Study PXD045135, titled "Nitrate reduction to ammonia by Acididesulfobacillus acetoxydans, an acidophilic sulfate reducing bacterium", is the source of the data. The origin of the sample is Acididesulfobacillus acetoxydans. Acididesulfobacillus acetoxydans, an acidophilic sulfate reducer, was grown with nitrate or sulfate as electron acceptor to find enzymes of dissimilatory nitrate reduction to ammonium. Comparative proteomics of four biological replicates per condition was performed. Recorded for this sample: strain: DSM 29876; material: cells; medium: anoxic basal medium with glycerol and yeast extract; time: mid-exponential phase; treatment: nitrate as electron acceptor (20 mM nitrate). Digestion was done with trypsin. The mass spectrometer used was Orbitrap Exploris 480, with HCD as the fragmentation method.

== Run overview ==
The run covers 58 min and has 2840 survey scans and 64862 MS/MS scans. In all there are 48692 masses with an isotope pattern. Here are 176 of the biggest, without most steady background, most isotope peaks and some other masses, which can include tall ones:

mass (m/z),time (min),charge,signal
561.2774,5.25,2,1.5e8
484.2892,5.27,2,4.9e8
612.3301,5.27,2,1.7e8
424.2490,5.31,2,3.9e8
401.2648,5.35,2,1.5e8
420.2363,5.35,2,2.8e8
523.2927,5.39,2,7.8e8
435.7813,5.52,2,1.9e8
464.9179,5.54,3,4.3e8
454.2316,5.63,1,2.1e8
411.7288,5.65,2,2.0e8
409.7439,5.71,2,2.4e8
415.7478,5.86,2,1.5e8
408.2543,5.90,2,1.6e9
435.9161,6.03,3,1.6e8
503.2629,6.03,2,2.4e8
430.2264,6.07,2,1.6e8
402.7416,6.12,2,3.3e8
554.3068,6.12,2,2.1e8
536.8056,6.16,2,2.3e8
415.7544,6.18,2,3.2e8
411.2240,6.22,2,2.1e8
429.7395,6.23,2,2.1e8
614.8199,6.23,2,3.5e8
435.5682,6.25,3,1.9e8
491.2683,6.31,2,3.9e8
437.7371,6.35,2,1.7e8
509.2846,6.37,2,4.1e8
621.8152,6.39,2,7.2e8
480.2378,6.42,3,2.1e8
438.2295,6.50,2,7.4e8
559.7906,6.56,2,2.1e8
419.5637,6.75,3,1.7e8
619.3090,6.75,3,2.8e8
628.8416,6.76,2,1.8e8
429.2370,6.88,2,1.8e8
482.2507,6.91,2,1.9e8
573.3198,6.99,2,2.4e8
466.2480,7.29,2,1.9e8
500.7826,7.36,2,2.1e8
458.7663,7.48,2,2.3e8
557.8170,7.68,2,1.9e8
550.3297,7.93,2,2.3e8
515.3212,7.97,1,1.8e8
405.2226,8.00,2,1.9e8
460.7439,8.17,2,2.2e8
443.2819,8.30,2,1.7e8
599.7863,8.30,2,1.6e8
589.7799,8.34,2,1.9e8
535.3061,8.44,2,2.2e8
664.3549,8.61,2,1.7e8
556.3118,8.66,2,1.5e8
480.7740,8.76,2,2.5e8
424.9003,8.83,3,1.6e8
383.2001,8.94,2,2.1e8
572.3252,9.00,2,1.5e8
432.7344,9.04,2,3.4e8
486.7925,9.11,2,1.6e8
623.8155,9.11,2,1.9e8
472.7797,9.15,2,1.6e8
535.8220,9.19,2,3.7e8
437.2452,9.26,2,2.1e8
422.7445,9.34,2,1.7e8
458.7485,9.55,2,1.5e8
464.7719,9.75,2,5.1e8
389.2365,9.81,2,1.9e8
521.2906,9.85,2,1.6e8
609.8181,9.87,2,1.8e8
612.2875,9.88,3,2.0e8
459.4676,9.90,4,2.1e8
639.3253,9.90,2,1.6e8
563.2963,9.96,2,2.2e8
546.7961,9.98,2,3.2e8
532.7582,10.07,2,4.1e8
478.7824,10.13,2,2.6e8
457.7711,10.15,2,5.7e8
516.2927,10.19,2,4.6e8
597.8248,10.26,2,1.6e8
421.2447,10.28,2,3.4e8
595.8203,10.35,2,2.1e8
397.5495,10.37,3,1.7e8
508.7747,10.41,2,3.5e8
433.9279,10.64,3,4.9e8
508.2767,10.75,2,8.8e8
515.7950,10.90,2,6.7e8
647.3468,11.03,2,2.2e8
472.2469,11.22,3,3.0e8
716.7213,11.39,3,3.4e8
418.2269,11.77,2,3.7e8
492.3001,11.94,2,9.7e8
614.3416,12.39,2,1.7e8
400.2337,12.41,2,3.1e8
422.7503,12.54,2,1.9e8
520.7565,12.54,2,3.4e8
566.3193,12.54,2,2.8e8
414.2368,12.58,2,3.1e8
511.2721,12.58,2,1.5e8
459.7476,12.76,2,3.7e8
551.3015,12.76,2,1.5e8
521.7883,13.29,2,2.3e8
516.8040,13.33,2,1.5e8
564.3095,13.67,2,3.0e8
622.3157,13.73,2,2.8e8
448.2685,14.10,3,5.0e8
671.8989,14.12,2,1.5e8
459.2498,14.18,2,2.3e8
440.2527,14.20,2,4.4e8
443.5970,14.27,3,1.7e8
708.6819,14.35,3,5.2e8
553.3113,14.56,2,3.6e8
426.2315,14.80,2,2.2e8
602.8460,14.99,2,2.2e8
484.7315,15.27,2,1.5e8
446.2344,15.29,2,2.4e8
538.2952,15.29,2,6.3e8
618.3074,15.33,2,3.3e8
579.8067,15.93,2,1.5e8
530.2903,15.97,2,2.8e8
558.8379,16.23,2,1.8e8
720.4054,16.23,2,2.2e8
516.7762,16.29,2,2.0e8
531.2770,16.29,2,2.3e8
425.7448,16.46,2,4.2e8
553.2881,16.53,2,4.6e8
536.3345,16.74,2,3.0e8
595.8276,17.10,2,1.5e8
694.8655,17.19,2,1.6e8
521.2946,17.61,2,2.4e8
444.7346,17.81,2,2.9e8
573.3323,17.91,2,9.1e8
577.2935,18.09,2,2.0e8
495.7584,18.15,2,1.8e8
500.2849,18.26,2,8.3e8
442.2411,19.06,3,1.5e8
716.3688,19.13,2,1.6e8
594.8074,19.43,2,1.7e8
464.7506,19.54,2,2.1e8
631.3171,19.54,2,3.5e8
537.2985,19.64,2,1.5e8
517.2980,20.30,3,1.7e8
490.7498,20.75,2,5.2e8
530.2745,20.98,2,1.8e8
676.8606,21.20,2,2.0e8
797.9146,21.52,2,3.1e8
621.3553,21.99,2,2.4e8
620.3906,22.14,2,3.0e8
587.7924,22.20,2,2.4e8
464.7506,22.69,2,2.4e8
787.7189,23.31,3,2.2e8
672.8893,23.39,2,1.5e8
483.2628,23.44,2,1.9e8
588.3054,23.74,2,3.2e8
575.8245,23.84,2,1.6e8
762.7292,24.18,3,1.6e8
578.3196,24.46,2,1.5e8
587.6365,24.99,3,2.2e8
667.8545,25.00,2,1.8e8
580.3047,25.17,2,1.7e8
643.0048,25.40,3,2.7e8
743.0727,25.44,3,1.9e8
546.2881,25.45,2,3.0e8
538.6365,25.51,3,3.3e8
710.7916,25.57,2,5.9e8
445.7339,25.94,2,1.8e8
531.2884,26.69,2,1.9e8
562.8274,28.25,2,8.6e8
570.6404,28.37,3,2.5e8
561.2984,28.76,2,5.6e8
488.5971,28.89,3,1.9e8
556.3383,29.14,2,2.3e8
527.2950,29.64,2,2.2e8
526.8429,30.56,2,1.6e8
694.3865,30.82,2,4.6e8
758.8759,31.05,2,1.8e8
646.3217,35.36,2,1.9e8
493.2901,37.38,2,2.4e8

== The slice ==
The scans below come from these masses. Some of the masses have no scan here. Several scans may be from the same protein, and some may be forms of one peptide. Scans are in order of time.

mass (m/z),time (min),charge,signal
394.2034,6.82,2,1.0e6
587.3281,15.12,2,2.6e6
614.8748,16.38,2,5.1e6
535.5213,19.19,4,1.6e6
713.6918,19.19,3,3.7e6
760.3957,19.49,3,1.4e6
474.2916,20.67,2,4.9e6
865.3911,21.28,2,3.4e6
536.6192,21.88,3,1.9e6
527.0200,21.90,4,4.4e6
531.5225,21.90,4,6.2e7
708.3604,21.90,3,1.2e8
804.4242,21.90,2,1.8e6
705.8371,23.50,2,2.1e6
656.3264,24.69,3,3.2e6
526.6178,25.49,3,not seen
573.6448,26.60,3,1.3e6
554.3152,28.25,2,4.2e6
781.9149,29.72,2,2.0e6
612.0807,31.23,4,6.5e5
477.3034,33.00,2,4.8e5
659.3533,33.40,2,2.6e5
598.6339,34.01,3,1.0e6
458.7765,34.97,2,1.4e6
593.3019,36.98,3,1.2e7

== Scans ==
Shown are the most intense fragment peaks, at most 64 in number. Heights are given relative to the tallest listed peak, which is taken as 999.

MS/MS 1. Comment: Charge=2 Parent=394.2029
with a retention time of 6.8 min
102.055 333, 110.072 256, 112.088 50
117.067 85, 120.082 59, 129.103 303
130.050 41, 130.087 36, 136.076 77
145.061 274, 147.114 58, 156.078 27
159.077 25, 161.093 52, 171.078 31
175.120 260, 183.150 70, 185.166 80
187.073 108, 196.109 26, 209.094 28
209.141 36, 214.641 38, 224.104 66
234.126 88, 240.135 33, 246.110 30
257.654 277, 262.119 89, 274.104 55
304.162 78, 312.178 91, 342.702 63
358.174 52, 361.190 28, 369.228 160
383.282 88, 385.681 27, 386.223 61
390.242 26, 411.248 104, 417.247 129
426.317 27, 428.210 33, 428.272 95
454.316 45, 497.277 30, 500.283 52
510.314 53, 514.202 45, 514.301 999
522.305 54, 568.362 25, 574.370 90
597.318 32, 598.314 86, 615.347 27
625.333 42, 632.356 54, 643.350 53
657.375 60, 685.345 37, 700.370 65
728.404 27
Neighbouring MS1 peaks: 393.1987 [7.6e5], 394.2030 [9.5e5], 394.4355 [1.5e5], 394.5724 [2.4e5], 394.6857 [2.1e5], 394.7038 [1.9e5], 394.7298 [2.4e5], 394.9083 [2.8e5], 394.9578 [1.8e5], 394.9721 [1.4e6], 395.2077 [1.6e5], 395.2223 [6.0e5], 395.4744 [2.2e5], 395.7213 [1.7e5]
Proposed sequence: SGEPLER, confident, 99%
Peak assignments:
175.120	y(1) +R
304.162	y(2) +E
417.247	y(3) +L
514.301	y(4) +P
257.654	y(4)²⁺
643.350	y(5) +E
700.370	y(6) +G
145.061	b(2) +SG
274.104	b(3) +E
497.277	y(4)-NH3
625.333	y(5)-H2O
117.067	a(2)
246.110	a(3)
159.077	internal GE-CO
187.073	internal GE
102.055	imm E
112.088	imm R-NH3

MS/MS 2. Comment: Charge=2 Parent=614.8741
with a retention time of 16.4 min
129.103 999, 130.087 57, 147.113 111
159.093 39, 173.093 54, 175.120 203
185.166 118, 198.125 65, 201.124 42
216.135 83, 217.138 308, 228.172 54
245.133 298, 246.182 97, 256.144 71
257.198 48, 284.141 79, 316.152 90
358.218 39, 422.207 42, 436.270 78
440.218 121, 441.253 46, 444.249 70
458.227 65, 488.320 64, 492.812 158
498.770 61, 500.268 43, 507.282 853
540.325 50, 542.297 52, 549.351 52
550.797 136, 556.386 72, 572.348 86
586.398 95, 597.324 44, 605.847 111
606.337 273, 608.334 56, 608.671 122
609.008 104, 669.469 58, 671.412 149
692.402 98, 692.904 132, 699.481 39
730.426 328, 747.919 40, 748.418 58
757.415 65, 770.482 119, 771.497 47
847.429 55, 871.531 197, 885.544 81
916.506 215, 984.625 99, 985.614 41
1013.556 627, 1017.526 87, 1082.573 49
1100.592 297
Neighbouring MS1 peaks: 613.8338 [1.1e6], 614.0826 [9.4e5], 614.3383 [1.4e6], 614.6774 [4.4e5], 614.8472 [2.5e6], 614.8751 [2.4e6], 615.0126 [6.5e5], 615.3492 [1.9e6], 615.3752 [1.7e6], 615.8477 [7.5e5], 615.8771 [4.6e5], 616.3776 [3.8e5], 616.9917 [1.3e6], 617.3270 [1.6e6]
Proposed sequence: MLLTVVKKPAE, confident, 99%
Peak assignments:
316.152	y(3) +PAE
444.249	y(4) +K
572.348	y(5) +K
671.412	y(6) +V
770.482	y(7) +V
871.531	y(8) +T
436.270	y(8)²⁺
984.625	y(9) +L
492.812	y(9)²⁺
549.351	y(10)²⁺ +L
245.133	b(2) +ML
358.218	b(3) +L
441.253	b(4)-H2O
540.325	b(5)-H2O
217.138	a(2)
Likely also present: KSPWNQTLVR/2 at m/z 614.85, with y(1) 175.120, b(2) 216.135, y(4) 488.320, y(6) 730.426, y(7) 916.506, y(8) 1013.556, y(9) 1100.592

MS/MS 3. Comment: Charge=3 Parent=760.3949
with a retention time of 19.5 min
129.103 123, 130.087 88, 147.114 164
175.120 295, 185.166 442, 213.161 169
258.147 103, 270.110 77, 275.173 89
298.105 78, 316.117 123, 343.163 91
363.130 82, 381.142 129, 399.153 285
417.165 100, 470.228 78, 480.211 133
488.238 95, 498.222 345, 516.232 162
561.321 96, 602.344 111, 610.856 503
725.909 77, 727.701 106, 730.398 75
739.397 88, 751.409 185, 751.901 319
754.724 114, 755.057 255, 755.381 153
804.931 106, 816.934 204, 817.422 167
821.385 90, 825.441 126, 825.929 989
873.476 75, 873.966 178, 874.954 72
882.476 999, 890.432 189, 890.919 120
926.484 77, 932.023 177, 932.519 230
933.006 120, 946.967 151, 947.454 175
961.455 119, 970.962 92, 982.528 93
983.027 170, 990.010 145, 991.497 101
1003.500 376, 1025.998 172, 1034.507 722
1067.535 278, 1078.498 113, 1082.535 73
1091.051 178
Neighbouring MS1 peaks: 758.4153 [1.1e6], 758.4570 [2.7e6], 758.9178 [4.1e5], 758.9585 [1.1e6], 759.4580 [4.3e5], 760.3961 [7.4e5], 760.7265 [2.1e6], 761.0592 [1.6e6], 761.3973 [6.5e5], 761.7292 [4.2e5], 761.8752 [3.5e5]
Proposed sequence: EGETVIMPSDVPHSLEARRR, fairly confident, 90%
Peak assignments:
175.120	y(1) +R
561.321	y(9)²⁺
610.856	y(10)²⁺ +V
825.929	y(14)²⁺
882.476	y(15)²⁺ +I
982.528	y(17)²⁺ +TV
316.117	b(3) +EGE
417.165	b(4) +T
516.232	b(5) +V
602.344	y(10)-NH3²⁺
751.409	y(13)-H2O²⁺
751.901	y(13)-NH3²⁺
816.934	y(14)-H2O²⁺
817.422	y(14)-NH3²⁺
873.476	y(15)-H2O²⁺
873.966	y(15)-NH3²⁺
298.105	b(3)-H2O
399.153	b(4)-H2O
498.222	b(5)-H2O
488.238	a(5)
754.724	parent-NH3³⁺
185.166	internal VI-CO
213.161	internal VI
755.057	parent-NH3³⁺ M+1
983.027	y(17)²⁺ M+1

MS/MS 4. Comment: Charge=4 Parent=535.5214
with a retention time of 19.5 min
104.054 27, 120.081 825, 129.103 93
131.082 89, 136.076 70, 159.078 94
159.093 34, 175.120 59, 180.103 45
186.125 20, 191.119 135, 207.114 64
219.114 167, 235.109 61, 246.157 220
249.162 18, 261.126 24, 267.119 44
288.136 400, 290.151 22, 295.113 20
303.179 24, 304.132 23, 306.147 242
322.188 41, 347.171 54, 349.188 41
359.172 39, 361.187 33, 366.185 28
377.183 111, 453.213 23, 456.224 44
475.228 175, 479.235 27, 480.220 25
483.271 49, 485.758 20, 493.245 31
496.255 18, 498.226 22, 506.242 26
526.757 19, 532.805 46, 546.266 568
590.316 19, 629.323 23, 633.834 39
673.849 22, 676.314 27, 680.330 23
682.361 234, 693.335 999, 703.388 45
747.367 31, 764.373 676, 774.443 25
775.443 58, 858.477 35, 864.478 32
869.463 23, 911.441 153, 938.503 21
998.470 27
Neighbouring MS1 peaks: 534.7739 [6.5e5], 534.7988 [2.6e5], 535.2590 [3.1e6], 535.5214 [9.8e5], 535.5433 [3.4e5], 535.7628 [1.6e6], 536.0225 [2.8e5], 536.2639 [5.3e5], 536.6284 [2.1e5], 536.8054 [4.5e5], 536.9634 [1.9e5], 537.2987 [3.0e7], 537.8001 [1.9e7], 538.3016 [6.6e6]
Proposed sequence: EGETVIM(+15.99)PSDVPHSLEARR, fairly confident, 90%
Peak assignments:
175.120	y(1) +R
483.271	y(8)²⁺
532.805	y(9)²⁺ +V
590.316	y(10)²⁺ +D
633.834	y(11)²⁺ +S
682.361	y(12)²⁺ +P
629.323	b(6)
673.849	y(12)-NH3²⁺
747.367	y(13)-NH3²⁺
498.226	b(5)-H2O
159.078	a(2)
104.054	imm M
Likely also present: ASFAFANDAR/2 at m/z 535.26, with y(2) 246.157, b(3) 306.147, y(3) 361.187, b(4) 377.183, y(4) 475.228, y(5) 546.266, y(6) 693.335, y(7) 764.373, y(8) 911.441, y(9) 998.470

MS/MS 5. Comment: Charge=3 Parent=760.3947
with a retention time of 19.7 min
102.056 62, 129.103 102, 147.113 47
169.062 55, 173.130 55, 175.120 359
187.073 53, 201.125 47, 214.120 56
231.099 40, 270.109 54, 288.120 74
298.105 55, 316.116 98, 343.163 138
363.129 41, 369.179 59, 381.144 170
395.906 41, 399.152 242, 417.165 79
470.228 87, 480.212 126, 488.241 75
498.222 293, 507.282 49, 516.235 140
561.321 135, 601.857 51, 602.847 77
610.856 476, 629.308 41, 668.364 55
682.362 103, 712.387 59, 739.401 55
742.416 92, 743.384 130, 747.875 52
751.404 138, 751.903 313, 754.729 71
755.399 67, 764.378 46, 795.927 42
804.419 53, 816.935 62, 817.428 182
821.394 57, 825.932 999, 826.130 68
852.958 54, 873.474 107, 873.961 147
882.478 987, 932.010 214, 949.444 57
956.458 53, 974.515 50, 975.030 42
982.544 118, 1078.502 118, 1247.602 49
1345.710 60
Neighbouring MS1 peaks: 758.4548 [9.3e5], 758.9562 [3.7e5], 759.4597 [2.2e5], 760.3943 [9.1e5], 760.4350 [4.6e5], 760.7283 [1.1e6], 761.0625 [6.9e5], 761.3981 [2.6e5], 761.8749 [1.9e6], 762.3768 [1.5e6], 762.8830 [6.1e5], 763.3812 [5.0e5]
Same precursor as scan 3 and at about the same time. Shared peaks include that scan's b(4), b(5), y(1), y(9)²⁺, y(10)²⁺, y(14)²⁺, y(15)²⁺ and y(17)²⁺.
Proposed sequence: EGETVIMPSDVPHSLEARRR, fairly confident, 90%
Peak assignments:
175.120	y(1) +R
561.321	y(9)²⁺
610.856	y(10)²⁺ +V
668.364	y(11)²⁺ +D
825.932	y(14)²⁺ +MPS
882.478	y(15)²⁺ +I
932.010	y(16)²⁺ +V
982.544	y(17)²⁺ +T
187.073	b(2) +EG
316.116	b(3) +E
417.165	b(4) +T
516.235	b(5) +V
601.857	y(10)-H2O²⁺
751.404	y(13)-H2O²⁺
751.903	y(13)-NH3²⁺
816.935	y(14)-H2O²⁺
817.428	y(14)-NH3²⁺
873.474	y(15)-H2O²⁺
873.961	y(15)-NH3²⁺
169.062	b(2)-H2O
298.105	b(3)-H2O
399.152	b(4)-H2O
498.222	b(5)-H2O
102.056	a(1)
288.120	a(3)
488.241	a(5)
754.729	parent-NH3³⁺
173.130	internal TV-CO
201.125	internal TV
231.099	internal ET

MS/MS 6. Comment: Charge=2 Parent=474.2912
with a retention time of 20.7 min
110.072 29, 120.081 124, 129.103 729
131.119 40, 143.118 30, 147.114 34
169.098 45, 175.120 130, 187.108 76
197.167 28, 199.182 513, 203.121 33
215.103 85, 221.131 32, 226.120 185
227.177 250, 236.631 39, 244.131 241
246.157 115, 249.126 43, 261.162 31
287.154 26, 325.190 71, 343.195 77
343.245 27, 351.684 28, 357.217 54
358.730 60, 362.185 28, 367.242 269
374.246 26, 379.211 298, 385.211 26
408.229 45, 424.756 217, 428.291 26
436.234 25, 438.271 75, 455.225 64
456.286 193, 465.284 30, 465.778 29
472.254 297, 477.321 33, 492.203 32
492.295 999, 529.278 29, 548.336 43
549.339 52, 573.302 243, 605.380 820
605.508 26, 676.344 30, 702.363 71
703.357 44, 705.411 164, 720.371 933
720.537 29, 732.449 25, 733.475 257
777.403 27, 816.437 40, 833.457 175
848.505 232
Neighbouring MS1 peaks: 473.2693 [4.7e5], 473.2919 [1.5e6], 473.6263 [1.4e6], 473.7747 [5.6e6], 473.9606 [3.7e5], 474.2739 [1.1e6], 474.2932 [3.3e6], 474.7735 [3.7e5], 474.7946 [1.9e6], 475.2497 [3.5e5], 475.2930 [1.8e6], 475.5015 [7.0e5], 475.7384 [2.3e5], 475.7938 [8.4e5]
Proposed sequence: VDKIIGFR, confident, 99%
Peak assignments:
175.120	y(1) +R
379.211	y(3) +GF
492.295	y(4) +I
605.380	y(5) +I
733.475	y(6) +K
367.242	y(6)²⁺
848.505	y(7) +D
424.756	y(7)²⁺
215.103	b(2) +VD
456.286	b(4) +KI
362.185	y(3)-NH3
358.730	y(6)-NH3²⁺
325.190	b(3)-H2O
438.271	b(4)-H2O
187.108	a(2)
428.291	a(4)
465.284	parent-H2O²⁺
465.778	parent-NH3²⁺
199.182	internal II-CO
227.177	internal II
244.131	internal DK
357.217	internal DKI
120.081	imm F

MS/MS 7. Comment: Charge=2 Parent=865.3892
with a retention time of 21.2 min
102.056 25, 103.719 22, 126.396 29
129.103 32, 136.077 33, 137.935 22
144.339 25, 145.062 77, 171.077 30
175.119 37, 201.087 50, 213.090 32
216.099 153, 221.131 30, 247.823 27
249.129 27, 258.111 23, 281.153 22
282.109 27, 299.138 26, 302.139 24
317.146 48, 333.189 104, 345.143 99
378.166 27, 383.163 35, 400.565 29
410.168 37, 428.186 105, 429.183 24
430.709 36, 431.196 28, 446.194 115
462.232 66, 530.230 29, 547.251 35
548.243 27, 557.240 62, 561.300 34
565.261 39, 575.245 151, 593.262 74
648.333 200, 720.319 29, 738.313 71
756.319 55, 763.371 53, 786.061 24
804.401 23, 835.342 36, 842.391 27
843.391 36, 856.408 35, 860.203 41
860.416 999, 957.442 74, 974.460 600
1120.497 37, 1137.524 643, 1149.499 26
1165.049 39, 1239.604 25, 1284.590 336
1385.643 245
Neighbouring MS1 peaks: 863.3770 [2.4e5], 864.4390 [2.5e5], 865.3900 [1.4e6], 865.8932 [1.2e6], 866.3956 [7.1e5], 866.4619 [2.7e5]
Proposed sequence: SGAETFYNPDSVEGTR, confident, 99%
Peak assignments:
175.119	y(1) +R
333.189	y(3) +GT
462.232	y(4) +E
561.300	y(5) +V
648.333	y(6) +S
763.371	y(7) +D
860.416	y(8) +P
430.709	y(8)²⁺
974.460	y(9) +N
1137.524	y(10) +Y
1284.590	y(11) +F
1385.643	y(12) +T
145.062	b(2) +SG
216.099	b(3) +A
345.143	b(4) +E
446.194	b(5) +T
593.262	b(6) +F
756.319	b(7) +Y
843.391	y(8)-NH3
957.442	y(9)-NH3
1120.497	y(10)-NH3
428.186	b(5)-H2O
575.245	b(6)-H2O
738.313	b(7)-H2O
317.146	a(4)
565.261	a(6)
201.087	internal AE
258.111	internal GAE
378.166	internal ETF
102.056	imm E
136.077	imm Y

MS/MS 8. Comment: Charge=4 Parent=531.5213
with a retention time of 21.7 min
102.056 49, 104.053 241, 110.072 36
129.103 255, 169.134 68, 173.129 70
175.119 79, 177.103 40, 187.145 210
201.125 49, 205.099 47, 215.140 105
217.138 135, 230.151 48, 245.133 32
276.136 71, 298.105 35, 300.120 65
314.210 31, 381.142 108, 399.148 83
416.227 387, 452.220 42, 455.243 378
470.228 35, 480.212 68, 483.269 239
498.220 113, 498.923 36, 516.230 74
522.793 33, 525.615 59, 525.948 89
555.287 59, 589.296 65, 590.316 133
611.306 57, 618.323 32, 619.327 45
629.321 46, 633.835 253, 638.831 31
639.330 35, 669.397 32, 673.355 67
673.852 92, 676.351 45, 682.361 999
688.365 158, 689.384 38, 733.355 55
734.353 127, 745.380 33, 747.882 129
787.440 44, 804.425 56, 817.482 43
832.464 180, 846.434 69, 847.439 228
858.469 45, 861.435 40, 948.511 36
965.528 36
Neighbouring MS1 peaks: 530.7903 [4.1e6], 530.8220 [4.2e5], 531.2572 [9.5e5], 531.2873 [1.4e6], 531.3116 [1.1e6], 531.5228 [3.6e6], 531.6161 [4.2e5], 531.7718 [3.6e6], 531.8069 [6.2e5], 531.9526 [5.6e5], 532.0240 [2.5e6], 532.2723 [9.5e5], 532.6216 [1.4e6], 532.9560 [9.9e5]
Against scan 4, the neutral mass is about 16.00 Da lighter. Recurring here: scan 4's b(6), y(1), y(8)²⁺, y(10)²⁺, y(11)²⁺ and y(12)²⁺.
Proposed sequence: EGETVIMPSDVPHSLEARR, fairly confident, 90%
Peak assignments:
175.119	y(1) +R
965.528	y(8)
483.269	y(8)²⁺
590.316	y(10)²⁺ +DV
633.835	y(11)²⁺ +S
682.361	y(12)²⁺ +P
455.243	y(12)³⁺
747.882	y(13)²⁺ +M
498.923	y(13)³⁺
804.425	y(14)²⁺ +I
516.230	b(5)
629.321	b(6) +I
948.511	y(8)-NH3
673.355	y(12)-H2O²⁺
673.852	y(12)-NH3²⁺
298.105	b(3)-H2O
399.148	b(4)-H2O
498.220	b(5)-H2O
611.306	b(6)-H2O
102.056	a(1)
173.129	internal TV-CO
201.125	internal TV
217.138	internal IM-CO
245.133	internal IM
300.120	internal PSD
314.210	internal TVI
104.053	imm M
110.072	imm H

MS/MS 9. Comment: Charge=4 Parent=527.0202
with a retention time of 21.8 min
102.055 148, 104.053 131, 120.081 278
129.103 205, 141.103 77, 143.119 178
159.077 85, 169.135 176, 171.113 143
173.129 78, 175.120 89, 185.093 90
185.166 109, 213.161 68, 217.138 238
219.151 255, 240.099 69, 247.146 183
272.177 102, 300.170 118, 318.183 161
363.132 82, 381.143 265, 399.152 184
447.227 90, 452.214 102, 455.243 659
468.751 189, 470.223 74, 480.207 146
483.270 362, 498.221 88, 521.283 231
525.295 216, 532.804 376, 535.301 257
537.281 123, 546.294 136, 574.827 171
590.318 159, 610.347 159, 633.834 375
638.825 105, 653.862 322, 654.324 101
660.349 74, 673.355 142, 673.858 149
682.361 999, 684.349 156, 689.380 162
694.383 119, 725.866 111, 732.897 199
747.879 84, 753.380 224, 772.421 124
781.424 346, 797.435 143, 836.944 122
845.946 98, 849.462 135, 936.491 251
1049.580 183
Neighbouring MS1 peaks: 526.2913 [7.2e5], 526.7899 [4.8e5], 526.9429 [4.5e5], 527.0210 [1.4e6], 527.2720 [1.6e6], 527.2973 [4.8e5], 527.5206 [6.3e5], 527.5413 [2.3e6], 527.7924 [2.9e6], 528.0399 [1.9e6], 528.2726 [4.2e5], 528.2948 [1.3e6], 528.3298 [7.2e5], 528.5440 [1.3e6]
Proposed sequence: EGET(-18.01)VIMPSDVPHSLEARR, tentative, 45% / E(-18.01)GETVIMPSDVPHSLEARR, doubtful, 20% / EGE(-18.01)TVIMPSDVPHSLEARR, doubtful, 20%
Localization is not certain.
Peak assignments for the first candidate:
175.120	y(1) +R
483.270	y(8)²⁺
532.804	y(9)²⁺ +V
590.318	y(10)²⁺ +D
633.834	y(11)²⁺ +S
682.361	y(12)²⁺ +P
455.243	y(12)³⁺
747.879	y(13)²⁺ +M
399.152	b(4)
498.221	b(5) +V
673.355	y(12)-H2O²⁺
381.143	b(4)-H2O
480.207	b(5)-H2O
102.055	a(1)
159.077	a(2)
104.053	imm M
673.858	y(12)-H2O²⁺ M+1

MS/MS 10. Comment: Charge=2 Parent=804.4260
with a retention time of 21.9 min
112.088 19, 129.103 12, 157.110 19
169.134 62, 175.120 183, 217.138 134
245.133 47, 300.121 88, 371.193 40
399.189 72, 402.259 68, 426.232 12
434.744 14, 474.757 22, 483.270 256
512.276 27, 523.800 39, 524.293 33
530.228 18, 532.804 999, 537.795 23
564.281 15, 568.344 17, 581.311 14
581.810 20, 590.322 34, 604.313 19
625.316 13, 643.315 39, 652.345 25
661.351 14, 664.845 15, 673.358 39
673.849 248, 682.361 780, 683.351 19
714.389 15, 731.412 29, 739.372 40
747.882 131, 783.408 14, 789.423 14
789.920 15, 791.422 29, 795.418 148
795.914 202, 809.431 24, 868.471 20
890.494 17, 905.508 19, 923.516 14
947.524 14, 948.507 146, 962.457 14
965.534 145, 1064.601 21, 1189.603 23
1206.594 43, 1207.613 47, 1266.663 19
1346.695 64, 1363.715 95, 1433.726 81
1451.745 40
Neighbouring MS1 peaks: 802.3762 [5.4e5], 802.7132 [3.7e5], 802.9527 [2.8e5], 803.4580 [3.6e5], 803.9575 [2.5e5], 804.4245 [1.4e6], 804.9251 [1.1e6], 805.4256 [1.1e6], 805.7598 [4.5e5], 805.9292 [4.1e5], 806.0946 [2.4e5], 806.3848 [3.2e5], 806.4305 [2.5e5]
Relative to scan 8, the neutral mass is about 515.22 Da lighter. The two peak together, so the shorter may have broken off the longer in the ion source. The peaks in common include scan 8's y(1), y(8), y(8)²⁺, y(10)²⁺, y(12)²⁺ and y(13)²⁺.
Proposed sequence: IMPSDVPHSLEARR, confident, 99%
Peak assignments:
175.120	y(1) +R
402.259	y(3) +AR
868.471	y(7)
434.744	y(7)²⁺
965.534	y(8) +P
483.270	y(8)²⁺
1064.601	y(9) +V
532.804	y(9)²⁺
590.322	y(10)²⁺ +D
1266.663	y(11) +S
1363.715	y(12) +P
682.361	y(12)²⁺
747.882	y(13)²⁺ +M
245.133	b(2) +IM
643.315	b(6)
1206.594	b(11)
1433.726	b(13) +AR
157.110	y(1)-H2O
714.389	y(6)-NH3
426.232	y(7)-NH3²⁺
947.524	y(8)-H2O
948.507	y(8)-NH3
474.757	y(8)-NH3²⁺
523.800	y(9)-H2O²⁺
524.293	y(9)-NH3²⁺
581.311	y(10)-H2O²⁺
581.810	y(10)-NH3²⁺
625.316	y(11)-NH3²⁺
1346.695	y(12)-NH3
673.358	y(12)-H2O²⁺
673.849	y(12)-NH3²⁺
739.372	y(13)-NH3²⁺
217.138	a(2)
795.418	parent-H2O²⁺
795.914	parent-NH3²⁺
300.121	internal PSD
399.189	internal PSDV
564.281	internal PHSLE
112.088	imm R-NH3

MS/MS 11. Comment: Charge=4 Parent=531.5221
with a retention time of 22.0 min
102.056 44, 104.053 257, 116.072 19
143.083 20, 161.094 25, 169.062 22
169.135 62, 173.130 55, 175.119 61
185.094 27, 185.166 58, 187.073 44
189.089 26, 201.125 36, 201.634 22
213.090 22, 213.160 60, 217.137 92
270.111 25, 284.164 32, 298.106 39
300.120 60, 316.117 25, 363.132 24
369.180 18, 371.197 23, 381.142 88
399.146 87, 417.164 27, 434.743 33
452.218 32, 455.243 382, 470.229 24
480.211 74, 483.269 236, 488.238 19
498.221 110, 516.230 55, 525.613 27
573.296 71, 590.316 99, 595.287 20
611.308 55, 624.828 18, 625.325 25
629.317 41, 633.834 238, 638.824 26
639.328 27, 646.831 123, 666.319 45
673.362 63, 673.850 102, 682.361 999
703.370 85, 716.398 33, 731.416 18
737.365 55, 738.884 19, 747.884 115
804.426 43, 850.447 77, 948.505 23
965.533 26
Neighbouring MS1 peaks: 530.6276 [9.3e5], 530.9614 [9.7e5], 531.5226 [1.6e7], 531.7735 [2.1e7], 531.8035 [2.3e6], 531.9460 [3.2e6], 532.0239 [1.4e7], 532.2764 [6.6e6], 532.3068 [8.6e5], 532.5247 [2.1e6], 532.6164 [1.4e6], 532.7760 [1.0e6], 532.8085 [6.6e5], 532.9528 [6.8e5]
The same precursor as scan 8 and at about the same time. Recurring here: that scan's y(8), y(8)²⁺, y(10)²⁺, y(11)²⁺, y(12)²⁺, y(12)³⁺, y(13)²⁺ and y(14)²⁺.
Proposed sequence: EGETVIMPSDVPHSLEARR, confident, 99%
Peak assignments:
175.119	y(1) +R
201.634	y(3)²⁺ +AR
731.416	y(6) +SLE
434.743	y(7)²⁺ +H
965.533	y(8) +P
483.269	y(8)²⁺
590.316	y(10)²⁺ +DV
633.834	y(11)²⁺ +S
682.361	y(12)²⁺ +P
455.243	y(12)³⁺
747.884	y(13)²⁺ +M
804.426	y(14)²⁺ +I
187.073	b(2) +EG
316.117	b(3) +E
417.164	b(4) +T
516.230	b(5) +V
629.317	b(6) +I
948.505	y(8)-NH3
624.828	y(11)-H2O²⁺
625.325	y(11)-NH3²⁺
673.362	y(12)-H2O²⁺
673.850	y(12)-NH3²⁺
738.884	y(13)-H2O²⁺
169.062	b(2)-H2O
298.106	b(3)-H2O
498.221	b(5)-H2O
611.308	b(6)-H2O
102.056	a(1)
488.238	a(5)
173.130	internal TV-CO
185.094	internal PS
185.166	internal VI-CO
201.125	internal TV
213.160	internal VI
300.120	internal PSD
104.053	imm M

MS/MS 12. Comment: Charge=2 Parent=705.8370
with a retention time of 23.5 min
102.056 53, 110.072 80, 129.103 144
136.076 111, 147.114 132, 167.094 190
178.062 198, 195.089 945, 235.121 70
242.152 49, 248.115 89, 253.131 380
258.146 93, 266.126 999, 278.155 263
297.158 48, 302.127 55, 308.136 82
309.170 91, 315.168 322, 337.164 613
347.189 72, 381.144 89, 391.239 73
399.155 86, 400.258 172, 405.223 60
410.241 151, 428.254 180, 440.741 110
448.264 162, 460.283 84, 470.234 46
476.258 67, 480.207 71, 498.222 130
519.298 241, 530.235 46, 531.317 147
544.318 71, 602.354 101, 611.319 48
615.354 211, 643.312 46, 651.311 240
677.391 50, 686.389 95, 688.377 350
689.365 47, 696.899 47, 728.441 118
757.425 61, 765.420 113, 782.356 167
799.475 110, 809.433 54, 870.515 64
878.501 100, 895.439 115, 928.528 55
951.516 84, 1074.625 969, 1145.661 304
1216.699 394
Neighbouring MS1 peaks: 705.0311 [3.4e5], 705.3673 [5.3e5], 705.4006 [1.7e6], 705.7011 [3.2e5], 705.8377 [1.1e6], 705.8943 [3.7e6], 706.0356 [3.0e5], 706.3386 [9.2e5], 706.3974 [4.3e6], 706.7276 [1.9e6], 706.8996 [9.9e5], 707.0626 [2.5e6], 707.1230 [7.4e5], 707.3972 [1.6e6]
Proposed sequence: EGETVIMPSDVPH, leaning, 80% / none of these, doubtful, 20%
Peak assignments:
253.131	y(2) +PH
651.311	y(6)
782.356	y(7) +M
895.439	y(8) +I
235.121	y(2)-H2O
399.155	b(4)-H2O
498.222	b(5)-H2O
102.056	a(1)
110.072	imm H

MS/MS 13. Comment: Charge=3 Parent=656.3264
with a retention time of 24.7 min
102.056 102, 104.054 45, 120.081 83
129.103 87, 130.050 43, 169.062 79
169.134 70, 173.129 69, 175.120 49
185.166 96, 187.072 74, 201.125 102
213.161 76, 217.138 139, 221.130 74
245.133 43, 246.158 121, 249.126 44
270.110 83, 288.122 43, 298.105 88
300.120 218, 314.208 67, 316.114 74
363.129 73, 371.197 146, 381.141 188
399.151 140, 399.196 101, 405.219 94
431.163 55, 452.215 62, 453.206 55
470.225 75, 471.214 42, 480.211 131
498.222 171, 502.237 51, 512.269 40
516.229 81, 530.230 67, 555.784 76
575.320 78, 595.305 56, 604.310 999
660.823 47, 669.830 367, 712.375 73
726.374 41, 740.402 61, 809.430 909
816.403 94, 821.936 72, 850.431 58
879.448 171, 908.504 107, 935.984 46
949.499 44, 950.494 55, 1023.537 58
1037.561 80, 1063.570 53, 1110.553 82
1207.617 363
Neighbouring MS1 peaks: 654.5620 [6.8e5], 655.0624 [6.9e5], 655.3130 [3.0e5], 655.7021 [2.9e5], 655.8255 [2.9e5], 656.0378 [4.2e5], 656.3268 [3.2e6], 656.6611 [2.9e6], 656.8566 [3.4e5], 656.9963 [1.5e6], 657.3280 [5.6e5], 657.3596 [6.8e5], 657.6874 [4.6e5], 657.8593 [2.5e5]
Relative to scan 8, the neutral mass is about 156.10 Da lighter. The peaks in common include that scan's b(5) and y(1). Moved by the same mass, divided by the ion's charge: that scan's y(8) to 809.430 (y(7) here), y(8)²⁺ to 405.219 (y(7)²⁺ here), y(10)²⁺ to 512.269 (y(9)²⁺ here), y(11)²⁺ to 555.784 (y(10)²⁺ here), y(12)²⁺ to 604.310 (y(11)²⁺ here).
Proposed sequence: EGETVIMPSDVPHSLEAR, confident, 99%
Peak assignments:
175.120	y(1) +R
246.158	y(2) +A
575.320	y(5) +SLE
712.375	y(6) +H
809.430	y(7) +P
405.219	y(7)²⁺
908.504	y(8) +V
1023.537	y(9) +D
512.269	y(9)²⁺
1110.553	y(10) +S
555.784	y(10)²⁺
1207.617	y(11) +P
604.310	y(11)²⁺
669.830	y(12)²⁺ +M
726.374	y(13)²⁺ +I
187.072	b(2) +EG
316.114	b(3) +E
516.229	b(5) +TV
595.305	y(11)-H2O²⁺
660.823	y(12)-H2O²⁺
169.062	b(2)-H2O
298.105	b(3)-H2O
399.151	b(4)-H2O
498.222	b(5)-H2O
102.056	a(1)
288.122	a(3)
173.129	internal TV-CO
185.166	internal VI-CO
201.125	internal TV
213.161	internal VI
217.138	internal IM-CO
245.133	internal IM
300.120	internal PSD
314.208	internal TVI
431.163	internal MPSD
104.054	imm M

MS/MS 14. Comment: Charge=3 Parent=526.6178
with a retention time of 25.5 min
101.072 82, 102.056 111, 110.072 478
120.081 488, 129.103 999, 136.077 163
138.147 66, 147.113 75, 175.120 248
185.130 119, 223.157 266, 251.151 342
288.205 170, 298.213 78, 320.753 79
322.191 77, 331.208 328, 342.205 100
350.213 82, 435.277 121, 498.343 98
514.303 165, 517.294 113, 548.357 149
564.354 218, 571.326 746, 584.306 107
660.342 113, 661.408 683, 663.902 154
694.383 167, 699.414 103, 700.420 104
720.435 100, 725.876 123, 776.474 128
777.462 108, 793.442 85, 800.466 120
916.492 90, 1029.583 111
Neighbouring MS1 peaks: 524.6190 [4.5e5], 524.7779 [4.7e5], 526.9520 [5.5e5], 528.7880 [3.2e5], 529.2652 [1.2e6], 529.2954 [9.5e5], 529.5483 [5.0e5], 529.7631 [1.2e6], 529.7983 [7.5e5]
Proposed sequence: GTKEPAFGEPYLLR, fairly confident, 90%
Peak assignments:
175.120	y(1) +R
288.205	y(2) +L
564.354	y(4) +YL
661.408	y(5) +P
331.208	y(5)²⁺
584.306	b(6)
102.056	imm E
120.081	imm F
136.077	imm Y
Likely also present: HLALILDTKGPEIR/3 at m/z 525.98, with b(2) 251.151, b(3) 322.191, b(4) 435.277, y(4) 514.303, b(5) 548.357, y(5) 571.326, b(7) 776.474, y(7) 800.466

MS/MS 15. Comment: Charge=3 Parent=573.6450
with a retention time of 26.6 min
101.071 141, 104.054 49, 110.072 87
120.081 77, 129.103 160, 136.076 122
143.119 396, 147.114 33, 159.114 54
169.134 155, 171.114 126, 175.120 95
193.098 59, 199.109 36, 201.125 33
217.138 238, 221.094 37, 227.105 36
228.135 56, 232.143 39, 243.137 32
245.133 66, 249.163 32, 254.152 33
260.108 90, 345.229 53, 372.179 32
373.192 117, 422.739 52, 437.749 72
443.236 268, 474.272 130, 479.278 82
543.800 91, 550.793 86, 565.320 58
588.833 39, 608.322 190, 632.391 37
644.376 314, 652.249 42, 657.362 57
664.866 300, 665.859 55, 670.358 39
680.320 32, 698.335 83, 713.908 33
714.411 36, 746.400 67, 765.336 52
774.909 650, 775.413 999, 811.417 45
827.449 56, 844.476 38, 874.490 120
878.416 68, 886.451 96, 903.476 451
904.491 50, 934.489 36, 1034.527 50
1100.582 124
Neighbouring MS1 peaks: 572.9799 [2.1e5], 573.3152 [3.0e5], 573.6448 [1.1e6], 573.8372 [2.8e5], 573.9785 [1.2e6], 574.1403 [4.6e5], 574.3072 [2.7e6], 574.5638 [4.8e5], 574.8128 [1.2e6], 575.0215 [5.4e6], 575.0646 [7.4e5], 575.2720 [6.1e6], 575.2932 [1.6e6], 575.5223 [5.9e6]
Proposed sequence: AVGYLEELPDVTTRR, confident, 99%
Peak assignments:
175.120	y(1) +R
632.391	y(5)
844.476	y(7) +PD
422.739	y(7)²⁺
479.278	y(8)²⁺ +L
543.800	y(9)²⁺ +E
608.322	y(10)²⁺ +E
664.866	y(11)²⁺ +L
746.400	y(12)²⁺ +Y
774.909	y(13)²⁺ +G
171.114	b(2) +AV
228.135	b(3) +G
827.449	y(7)-NH3
373.192	b(4)-H2O
143.119	a(2)
372.179	internal LEE
670.358	internal PDVTTR
136.076	imm Y
Likely also present: LMQMAVELGR/2 at m/z 574.30, with y(2) 232.143, b(2) 245.133, y(3) 345.229, y(4) 474.272, y(6) 644.376, y(7) 775.413, y(8) 903.476

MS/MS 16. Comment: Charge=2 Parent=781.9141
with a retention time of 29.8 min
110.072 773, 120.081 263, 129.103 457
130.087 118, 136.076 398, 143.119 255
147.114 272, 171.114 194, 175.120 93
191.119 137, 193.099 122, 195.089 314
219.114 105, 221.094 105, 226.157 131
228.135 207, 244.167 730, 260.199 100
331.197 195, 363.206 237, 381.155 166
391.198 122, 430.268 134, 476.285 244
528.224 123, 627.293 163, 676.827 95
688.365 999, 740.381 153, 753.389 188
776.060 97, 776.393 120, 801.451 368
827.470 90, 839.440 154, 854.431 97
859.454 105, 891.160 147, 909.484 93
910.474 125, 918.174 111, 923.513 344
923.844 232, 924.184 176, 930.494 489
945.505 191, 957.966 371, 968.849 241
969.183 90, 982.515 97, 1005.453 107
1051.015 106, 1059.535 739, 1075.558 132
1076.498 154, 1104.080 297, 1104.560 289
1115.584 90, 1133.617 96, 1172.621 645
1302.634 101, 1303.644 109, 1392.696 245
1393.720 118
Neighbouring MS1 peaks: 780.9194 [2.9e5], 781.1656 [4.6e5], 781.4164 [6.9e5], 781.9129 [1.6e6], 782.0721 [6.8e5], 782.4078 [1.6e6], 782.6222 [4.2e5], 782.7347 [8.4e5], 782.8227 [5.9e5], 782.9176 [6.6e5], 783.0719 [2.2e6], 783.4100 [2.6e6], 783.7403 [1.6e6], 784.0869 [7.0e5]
Relative to scan 15, this peptide measures about 156.10 Da lighter. The peaks in common include scan 15's b(2), b(3) and y(1). Moved by the same mass: scan 15's y(5) to 476.285 (y(4) here), y(7) to 688.365 (y(6) here).
Proposed sequence: AVGYLEELPDVTTR, confident, 99%
Peak assignments:
175.120	y(1) +R
476.285	y(4) +VTT
688.365	y(6) +PD
801.451	y(7) +L
930.494	y(8) +E
1059.535	y(9) +E
1172.621	y(10) +L
1392.696	y(12) +GY
171.114	b(2) +AV
228.135	b(3) +G
391.198	b(4) +Y
143.119	a(2)
363.206	a(4)
136.076	imm Y
Likely also present: HGADFVLVAPNRIDYMDVSPK/3 at m/z 782.07, with y(1) 147.114, b(2) 195.089, y(2) 244.167, y(3) 331.197, b(4) 381.155, y(4) 430.268, b(5) 528.224, b(6) 627.293, b(7) 740.381, b(8) 839.440

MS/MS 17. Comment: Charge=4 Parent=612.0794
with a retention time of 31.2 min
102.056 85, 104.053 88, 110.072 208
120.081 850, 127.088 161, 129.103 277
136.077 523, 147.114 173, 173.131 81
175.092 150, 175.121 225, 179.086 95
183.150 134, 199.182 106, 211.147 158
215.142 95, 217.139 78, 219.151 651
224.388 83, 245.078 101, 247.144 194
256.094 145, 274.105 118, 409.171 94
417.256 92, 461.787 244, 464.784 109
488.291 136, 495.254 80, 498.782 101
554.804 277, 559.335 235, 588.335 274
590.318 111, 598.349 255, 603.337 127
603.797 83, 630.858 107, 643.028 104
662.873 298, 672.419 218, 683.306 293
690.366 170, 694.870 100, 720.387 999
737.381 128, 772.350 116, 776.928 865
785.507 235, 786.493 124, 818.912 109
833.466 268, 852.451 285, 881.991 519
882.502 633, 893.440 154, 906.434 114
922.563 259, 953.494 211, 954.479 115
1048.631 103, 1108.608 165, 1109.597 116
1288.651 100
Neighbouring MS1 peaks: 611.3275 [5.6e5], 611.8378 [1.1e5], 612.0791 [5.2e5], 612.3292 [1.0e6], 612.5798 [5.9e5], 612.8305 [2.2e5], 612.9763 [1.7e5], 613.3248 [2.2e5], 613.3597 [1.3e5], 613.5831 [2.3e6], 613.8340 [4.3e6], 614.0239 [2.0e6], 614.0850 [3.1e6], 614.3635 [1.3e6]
Proposed sequence: FVGTDYPLLDESSVHLLAAGGKR, confident, 99%
Peak assignments:
175.121	y(1) +R
417.256	y(4) +GGK
488.291	y(5) +A
559.335	y(6) +A
672.419	y(7) +L
785.507	y(8) +L
922.563	y(9) +H
461.787	y(9)²⁺
598.349	y(12)²⁺ +SSV
662.873	y(13)²⁺ +E
720.387	y(14)²⁺ +D
776.928	y(15)²⁺ +L
833.466	y(16)²⁺ +L
881.991	y(17)²⁺ +P
588.335	y(17)³⁺
247.144	b(2) +FV
683.306	b(6)
893.440	b(8) +PL
219.151	a(2)
183.150	internal PL-CO
211.147	internal PL
245.078	internal DE
256.094	internal GTD-H2O
274.105	internal GTD
102.056	imm E
110.072	imm H
120.081	imm F
136.077	imm Y

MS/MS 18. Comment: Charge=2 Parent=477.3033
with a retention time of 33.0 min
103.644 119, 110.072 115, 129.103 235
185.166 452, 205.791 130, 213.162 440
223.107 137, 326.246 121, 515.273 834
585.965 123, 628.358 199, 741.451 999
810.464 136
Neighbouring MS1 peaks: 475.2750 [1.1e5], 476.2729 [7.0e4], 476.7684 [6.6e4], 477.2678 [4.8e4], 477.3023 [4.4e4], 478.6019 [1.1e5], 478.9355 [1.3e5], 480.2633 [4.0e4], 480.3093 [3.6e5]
Proposed sequence: LVLIPGWR, fairly confident, 90%
Peak assignments:
515.273	y(4)
628.358	y(5) +I
741.451	y(6) +L
213.162	b(2) +LV
326.246	b(3) +L
185.166	a(2)

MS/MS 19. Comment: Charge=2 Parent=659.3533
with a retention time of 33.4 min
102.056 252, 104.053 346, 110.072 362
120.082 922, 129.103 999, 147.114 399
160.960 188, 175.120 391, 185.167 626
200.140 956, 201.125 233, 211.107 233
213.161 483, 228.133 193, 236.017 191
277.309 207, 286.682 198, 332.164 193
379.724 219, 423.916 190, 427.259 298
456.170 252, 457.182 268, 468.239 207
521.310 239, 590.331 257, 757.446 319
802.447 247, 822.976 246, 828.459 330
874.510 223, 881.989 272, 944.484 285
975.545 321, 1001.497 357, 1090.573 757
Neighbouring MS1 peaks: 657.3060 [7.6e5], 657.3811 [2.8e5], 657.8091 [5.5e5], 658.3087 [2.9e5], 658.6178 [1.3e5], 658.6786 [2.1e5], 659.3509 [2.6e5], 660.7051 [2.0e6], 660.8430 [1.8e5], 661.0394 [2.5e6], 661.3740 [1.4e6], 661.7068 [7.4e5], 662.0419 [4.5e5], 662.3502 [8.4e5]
Proposed sequence: NIDFAHVFNLK, confident, 99%
Peak assignments:
147.114	y(1) +K
521.310	y(4) +FNL
757.446	y(6) +HV
828.459	y(7) +A
975.545	y(8) +F
1090.573	y(9) +D
228.133	b(2) +NI
129.103	y(1)-H2O
211.107	b(2)-NH3
200.140	a(2)
110.072	imm H
120.082	imm F

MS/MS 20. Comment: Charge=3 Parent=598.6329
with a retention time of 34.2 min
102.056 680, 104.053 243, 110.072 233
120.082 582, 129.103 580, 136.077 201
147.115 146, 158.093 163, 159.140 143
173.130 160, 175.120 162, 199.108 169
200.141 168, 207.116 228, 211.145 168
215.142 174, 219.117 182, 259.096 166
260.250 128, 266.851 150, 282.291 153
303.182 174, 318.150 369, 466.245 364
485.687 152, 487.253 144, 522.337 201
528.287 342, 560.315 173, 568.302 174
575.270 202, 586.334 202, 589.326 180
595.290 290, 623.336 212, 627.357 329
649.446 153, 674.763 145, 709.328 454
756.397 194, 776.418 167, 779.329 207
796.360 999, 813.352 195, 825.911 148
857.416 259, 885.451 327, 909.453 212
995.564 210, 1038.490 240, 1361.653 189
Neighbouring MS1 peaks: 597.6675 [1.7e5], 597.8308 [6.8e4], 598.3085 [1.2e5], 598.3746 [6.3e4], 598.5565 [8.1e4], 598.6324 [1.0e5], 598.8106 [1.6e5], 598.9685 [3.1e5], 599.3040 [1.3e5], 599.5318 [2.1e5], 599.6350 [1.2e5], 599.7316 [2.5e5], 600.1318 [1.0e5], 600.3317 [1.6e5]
Proposed sequence: M(+15.99)VAPIVEELSNEYAGR, confident, 99%
Peak assignments:
175.120	y(1) +R
303.182	y(3) +AG
466.245	y(4) +Y
595.290	y(5) +E
709.328	y(6) +N
796.360	y(7) +S
909.453	y(8) +L
1038.490	y(9) +E
318.150	b(3) +M(+15.99)VA
528.287	b(5) +PI
627.357	b(6) +V
756.397	b(7) +E
885.451	b(8) +E
158.093	y(1)-NH3
779.329	y(7)-NH3
575.270	y(10)-H2O²⁺
1361.653	y(12)-H2O
219.117	a(2)
211.145	internal PI
259.096	internal EE
568.302	internal PIVEE
102.056	imm E
104.053	imm M
136.077	imm Y

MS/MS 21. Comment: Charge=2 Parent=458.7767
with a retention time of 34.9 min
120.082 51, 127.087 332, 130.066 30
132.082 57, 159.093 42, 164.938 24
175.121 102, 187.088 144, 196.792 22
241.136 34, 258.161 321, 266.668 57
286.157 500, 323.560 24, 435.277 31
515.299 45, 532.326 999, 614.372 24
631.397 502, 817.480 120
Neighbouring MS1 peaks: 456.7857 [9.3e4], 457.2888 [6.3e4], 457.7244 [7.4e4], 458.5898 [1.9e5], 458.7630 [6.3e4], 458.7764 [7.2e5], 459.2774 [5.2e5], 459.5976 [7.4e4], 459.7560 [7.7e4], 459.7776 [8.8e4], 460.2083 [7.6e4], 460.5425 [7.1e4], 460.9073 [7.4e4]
Proposed sequence: VWVPFLR, confident, 99%
Peak assignments:
175.121	y(1) +R
435.277	y(3) +FL
532.326	y(4) +P
266.668	y(4)²⁺
631.397	y(5) +V
817.480	y(6) +W
286.157	b(2) +VW
515.299	y(4)-NH3
614.372	y(5)-NH3
258.161	a(2)
120.082	imm F
159.093	imm W

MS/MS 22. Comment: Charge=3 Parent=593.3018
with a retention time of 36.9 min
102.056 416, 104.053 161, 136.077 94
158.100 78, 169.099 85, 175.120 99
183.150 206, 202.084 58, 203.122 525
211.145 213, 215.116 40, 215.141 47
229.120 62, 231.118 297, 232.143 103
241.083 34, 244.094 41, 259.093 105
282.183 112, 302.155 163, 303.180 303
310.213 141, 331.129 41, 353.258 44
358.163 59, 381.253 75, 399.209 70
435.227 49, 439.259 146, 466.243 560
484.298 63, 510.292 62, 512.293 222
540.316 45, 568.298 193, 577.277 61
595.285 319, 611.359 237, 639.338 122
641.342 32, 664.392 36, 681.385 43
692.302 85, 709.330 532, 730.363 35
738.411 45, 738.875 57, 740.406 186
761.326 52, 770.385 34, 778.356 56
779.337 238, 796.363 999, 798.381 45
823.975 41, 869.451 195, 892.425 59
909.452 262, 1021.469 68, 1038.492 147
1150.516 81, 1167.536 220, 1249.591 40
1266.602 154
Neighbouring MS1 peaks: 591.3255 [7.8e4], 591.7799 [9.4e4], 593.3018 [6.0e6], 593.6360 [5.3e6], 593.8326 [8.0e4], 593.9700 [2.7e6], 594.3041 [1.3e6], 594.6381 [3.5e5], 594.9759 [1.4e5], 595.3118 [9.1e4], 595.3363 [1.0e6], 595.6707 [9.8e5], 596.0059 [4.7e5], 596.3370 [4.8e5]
Relative to scan 20, the neutral mass is about 15.99 Da lighter. Shared peaks include scan 20's y(1), y(3), y(4), y(5), y(6), y(7), y(8) and y(9). Shifted by that mass: scan 20's b(3) to 302.155, b(5) to 512.293, b(6) to 611.359, b(7) to 740.406, b(8) to 869.451.
Proposed sequence: MVAPIVEELSNEYAGR, confident, 99%
Peak assignments:
175.120	y(1) +R
232.143	y(2) +G
303.180	y(3) +A
466.243	y(4) +Y
595.285	y(5) +E
709.330	y(6) +N
796.363	y(7) +S
909.452	y(8) +L
1038.492	y(9) +E
1167.536	y(10) +E
1266.602	y(11) +V
738.875	y(13)²⁺ +PI
231.118	b(2) +MV
302.155	b(3) +A
399.209	b(4) +P
512.293	b(5) +I
611.359	b(6) +V
740.406	b(7) +E
869.451	b(8) +E
215.116	y(2)-NH3
577.277	y(5)-H2O
692.302	y(6)-NH3
778.356	y(7)-H2O
779.337	y(7)-NH3
892.425	y(8)-NH3
1021.469	y(9)-NH3
1150.516	y(10)-NH3
730.363	y(13)-NH3²⁺
203.122	a(2)
484.298	a(5)
169.099	internal AP
183.150	internal PI-CO
202.084	internal SN
211.145	internal PI
229.120	internal VE
241.083	internal EE-H2O
244.094	internal NE
259.093	internal EE
282.183	internal API
310.213	internal PIV
331.129	internal SNE
358.163	internal VEE
381.253	internal VAPI
439.259	internal PIVE
568.298	internal PIVEE
681.385	internal PIVEEL
102.056	imm E
104.053	imm M
136.077	imm Y

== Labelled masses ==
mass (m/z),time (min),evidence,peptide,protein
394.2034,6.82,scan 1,SGEPLER,"2',3'-cyclic-nucleotide 2'-phosphodiesterase/3'-nucleotidase (A0A8S0W672)"
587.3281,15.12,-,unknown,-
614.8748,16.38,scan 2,MLLTVVKKPAE,Cupin domain protein (A0A8S0W3G4)
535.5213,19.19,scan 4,EGETVIM(+15.99)PSDVPHSLEARR,Cupin domain protein (A0A8S0W3G4)
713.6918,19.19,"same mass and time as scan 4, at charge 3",EGETVIM(+15.99)PSDVPHSLEARR,Cupin domain protein (A0A8S0W3G4)
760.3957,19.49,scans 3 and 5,EGETVIMPSDVPHSLEARRR,Cupin domain protein (A0A8S0W3G4)
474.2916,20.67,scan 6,VDKIIGFR,Thioredoxin (A0A8S0WP64)
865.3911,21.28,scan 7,SGAETFYNPDSVEGTR,N-acetylmuramoyl-L-alanine amidase (A0A8S0Y1S1)
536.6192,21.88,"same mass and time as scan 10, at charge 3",IMPSDVPHSLEARR,Cupin domain protein (A0A8S0W3G4)
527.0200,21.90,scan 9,EGET(-18.01)VIMPSDVPHSLEARR (site uncertain),Cupin domain protein (A0A8S0W3G4)
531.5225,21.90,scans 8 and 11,EGETVIMPSDVPHSLEARR,Cupin domain protein (A0A8S0W3G4)
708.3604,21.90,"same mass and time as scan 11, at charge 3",EGETVIMPSDVPHSLEARR,Cupin domain protein (A0A8S0W3G4)
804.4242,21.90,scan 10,IMPSDVPHSLEARR,Cupin domain protein (A0A8S0W3G4)
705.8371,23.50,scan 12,EGETVIMPSDVPH (uncertain),"Cupin domain protein (A0A8S0W3G4), if the peptide is right"
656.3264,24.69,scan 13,EGETVIMPSDVPHSLEAR,Cupin domain protein (A0A8S0W3G4)
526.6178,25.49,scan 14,GTKEPAFGEPYLLR,"2',3'-cyclic-nucleotide 2'-phosphodiesterase/3'-nucleotidase (A0A8S0W672)"
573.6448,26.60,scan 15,AVGYLEELPDVTTRR,Heptaprenyl diphosphate synthase component 2 (A0A8S0XBX5)
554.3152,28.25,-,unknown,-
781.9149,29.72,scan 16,AVGYLEELPDVTTR,Heptaprenyl diphosphate synthase component 2 (A0A8S0XBX5)
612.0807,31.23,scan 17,FVGTDYPLLDESSVHLLAAGGKR,Heptaprenyl diphosphate synthase component 2 (A0A8S0XBX5)
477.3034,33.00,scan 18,LVLIPGWR,N-acetylmuramoyl-L-alanine amidase (A0A8S0Y1S1)
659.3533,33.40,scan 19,NIDFAHVFNLK,Cupin domain protein (A0A8S0W3G4)
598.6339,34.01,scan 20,M(+15.99)VAPIVEELSNEYAGR,Thioredoxin (A0A8S0WP64)
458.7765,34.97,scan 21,VWVPFLR,"2',3'-cyclic-nucleotide 2'-phosphodiesterase/3'-nucleotidase (A0A8S0W672)"
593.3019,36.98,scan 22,MVAPIVEELSNEYAGR,Thioredoxin (A0A8S0WP64)

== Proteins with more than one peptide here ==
- Scans 1, 14 and 21: 3 peptides of 2',3'-cyclic-nucleotide 2'-phosphodiesterase/3'-nucleotidase (DEACI_0175, A0A8S0W672). These scans cover residues 128-141, 182-188 and 210-216 of its 534 residues.
- Scans 2, 3, 4, 5, 8, 9, 10, 11, 13 and 19: 6 peptides of Cupin domain protein (DEACI_0772, A0A8S0W3G4). These scans cover residues 7-17, 82-101 and 104-114 of its 114 residues. Scan 12 may belong here too.
- Scans 6, 20 and 22: 2 peptides of Thioredoxin (DEACI_2381, A0A8S0WP64). These scans cover residues 39-54 and 89-96 of its 109 residues.
- Scans 7 and 18: 2 peptides of N-acetylmuramoyl-L-alanine amidase (DEACI_0509, A0A8S0Y1S1). These scans cover residues 4-11 and 147-162 of its 238 residues.
- Scans 15, 16 and 17: 3 peptides of Heptaprenyl diphosphate synthase component 2 (DEACI_2414, A0A8S0XBX5). These scans cover residues 24-46 and 294-308 of its 322 residues.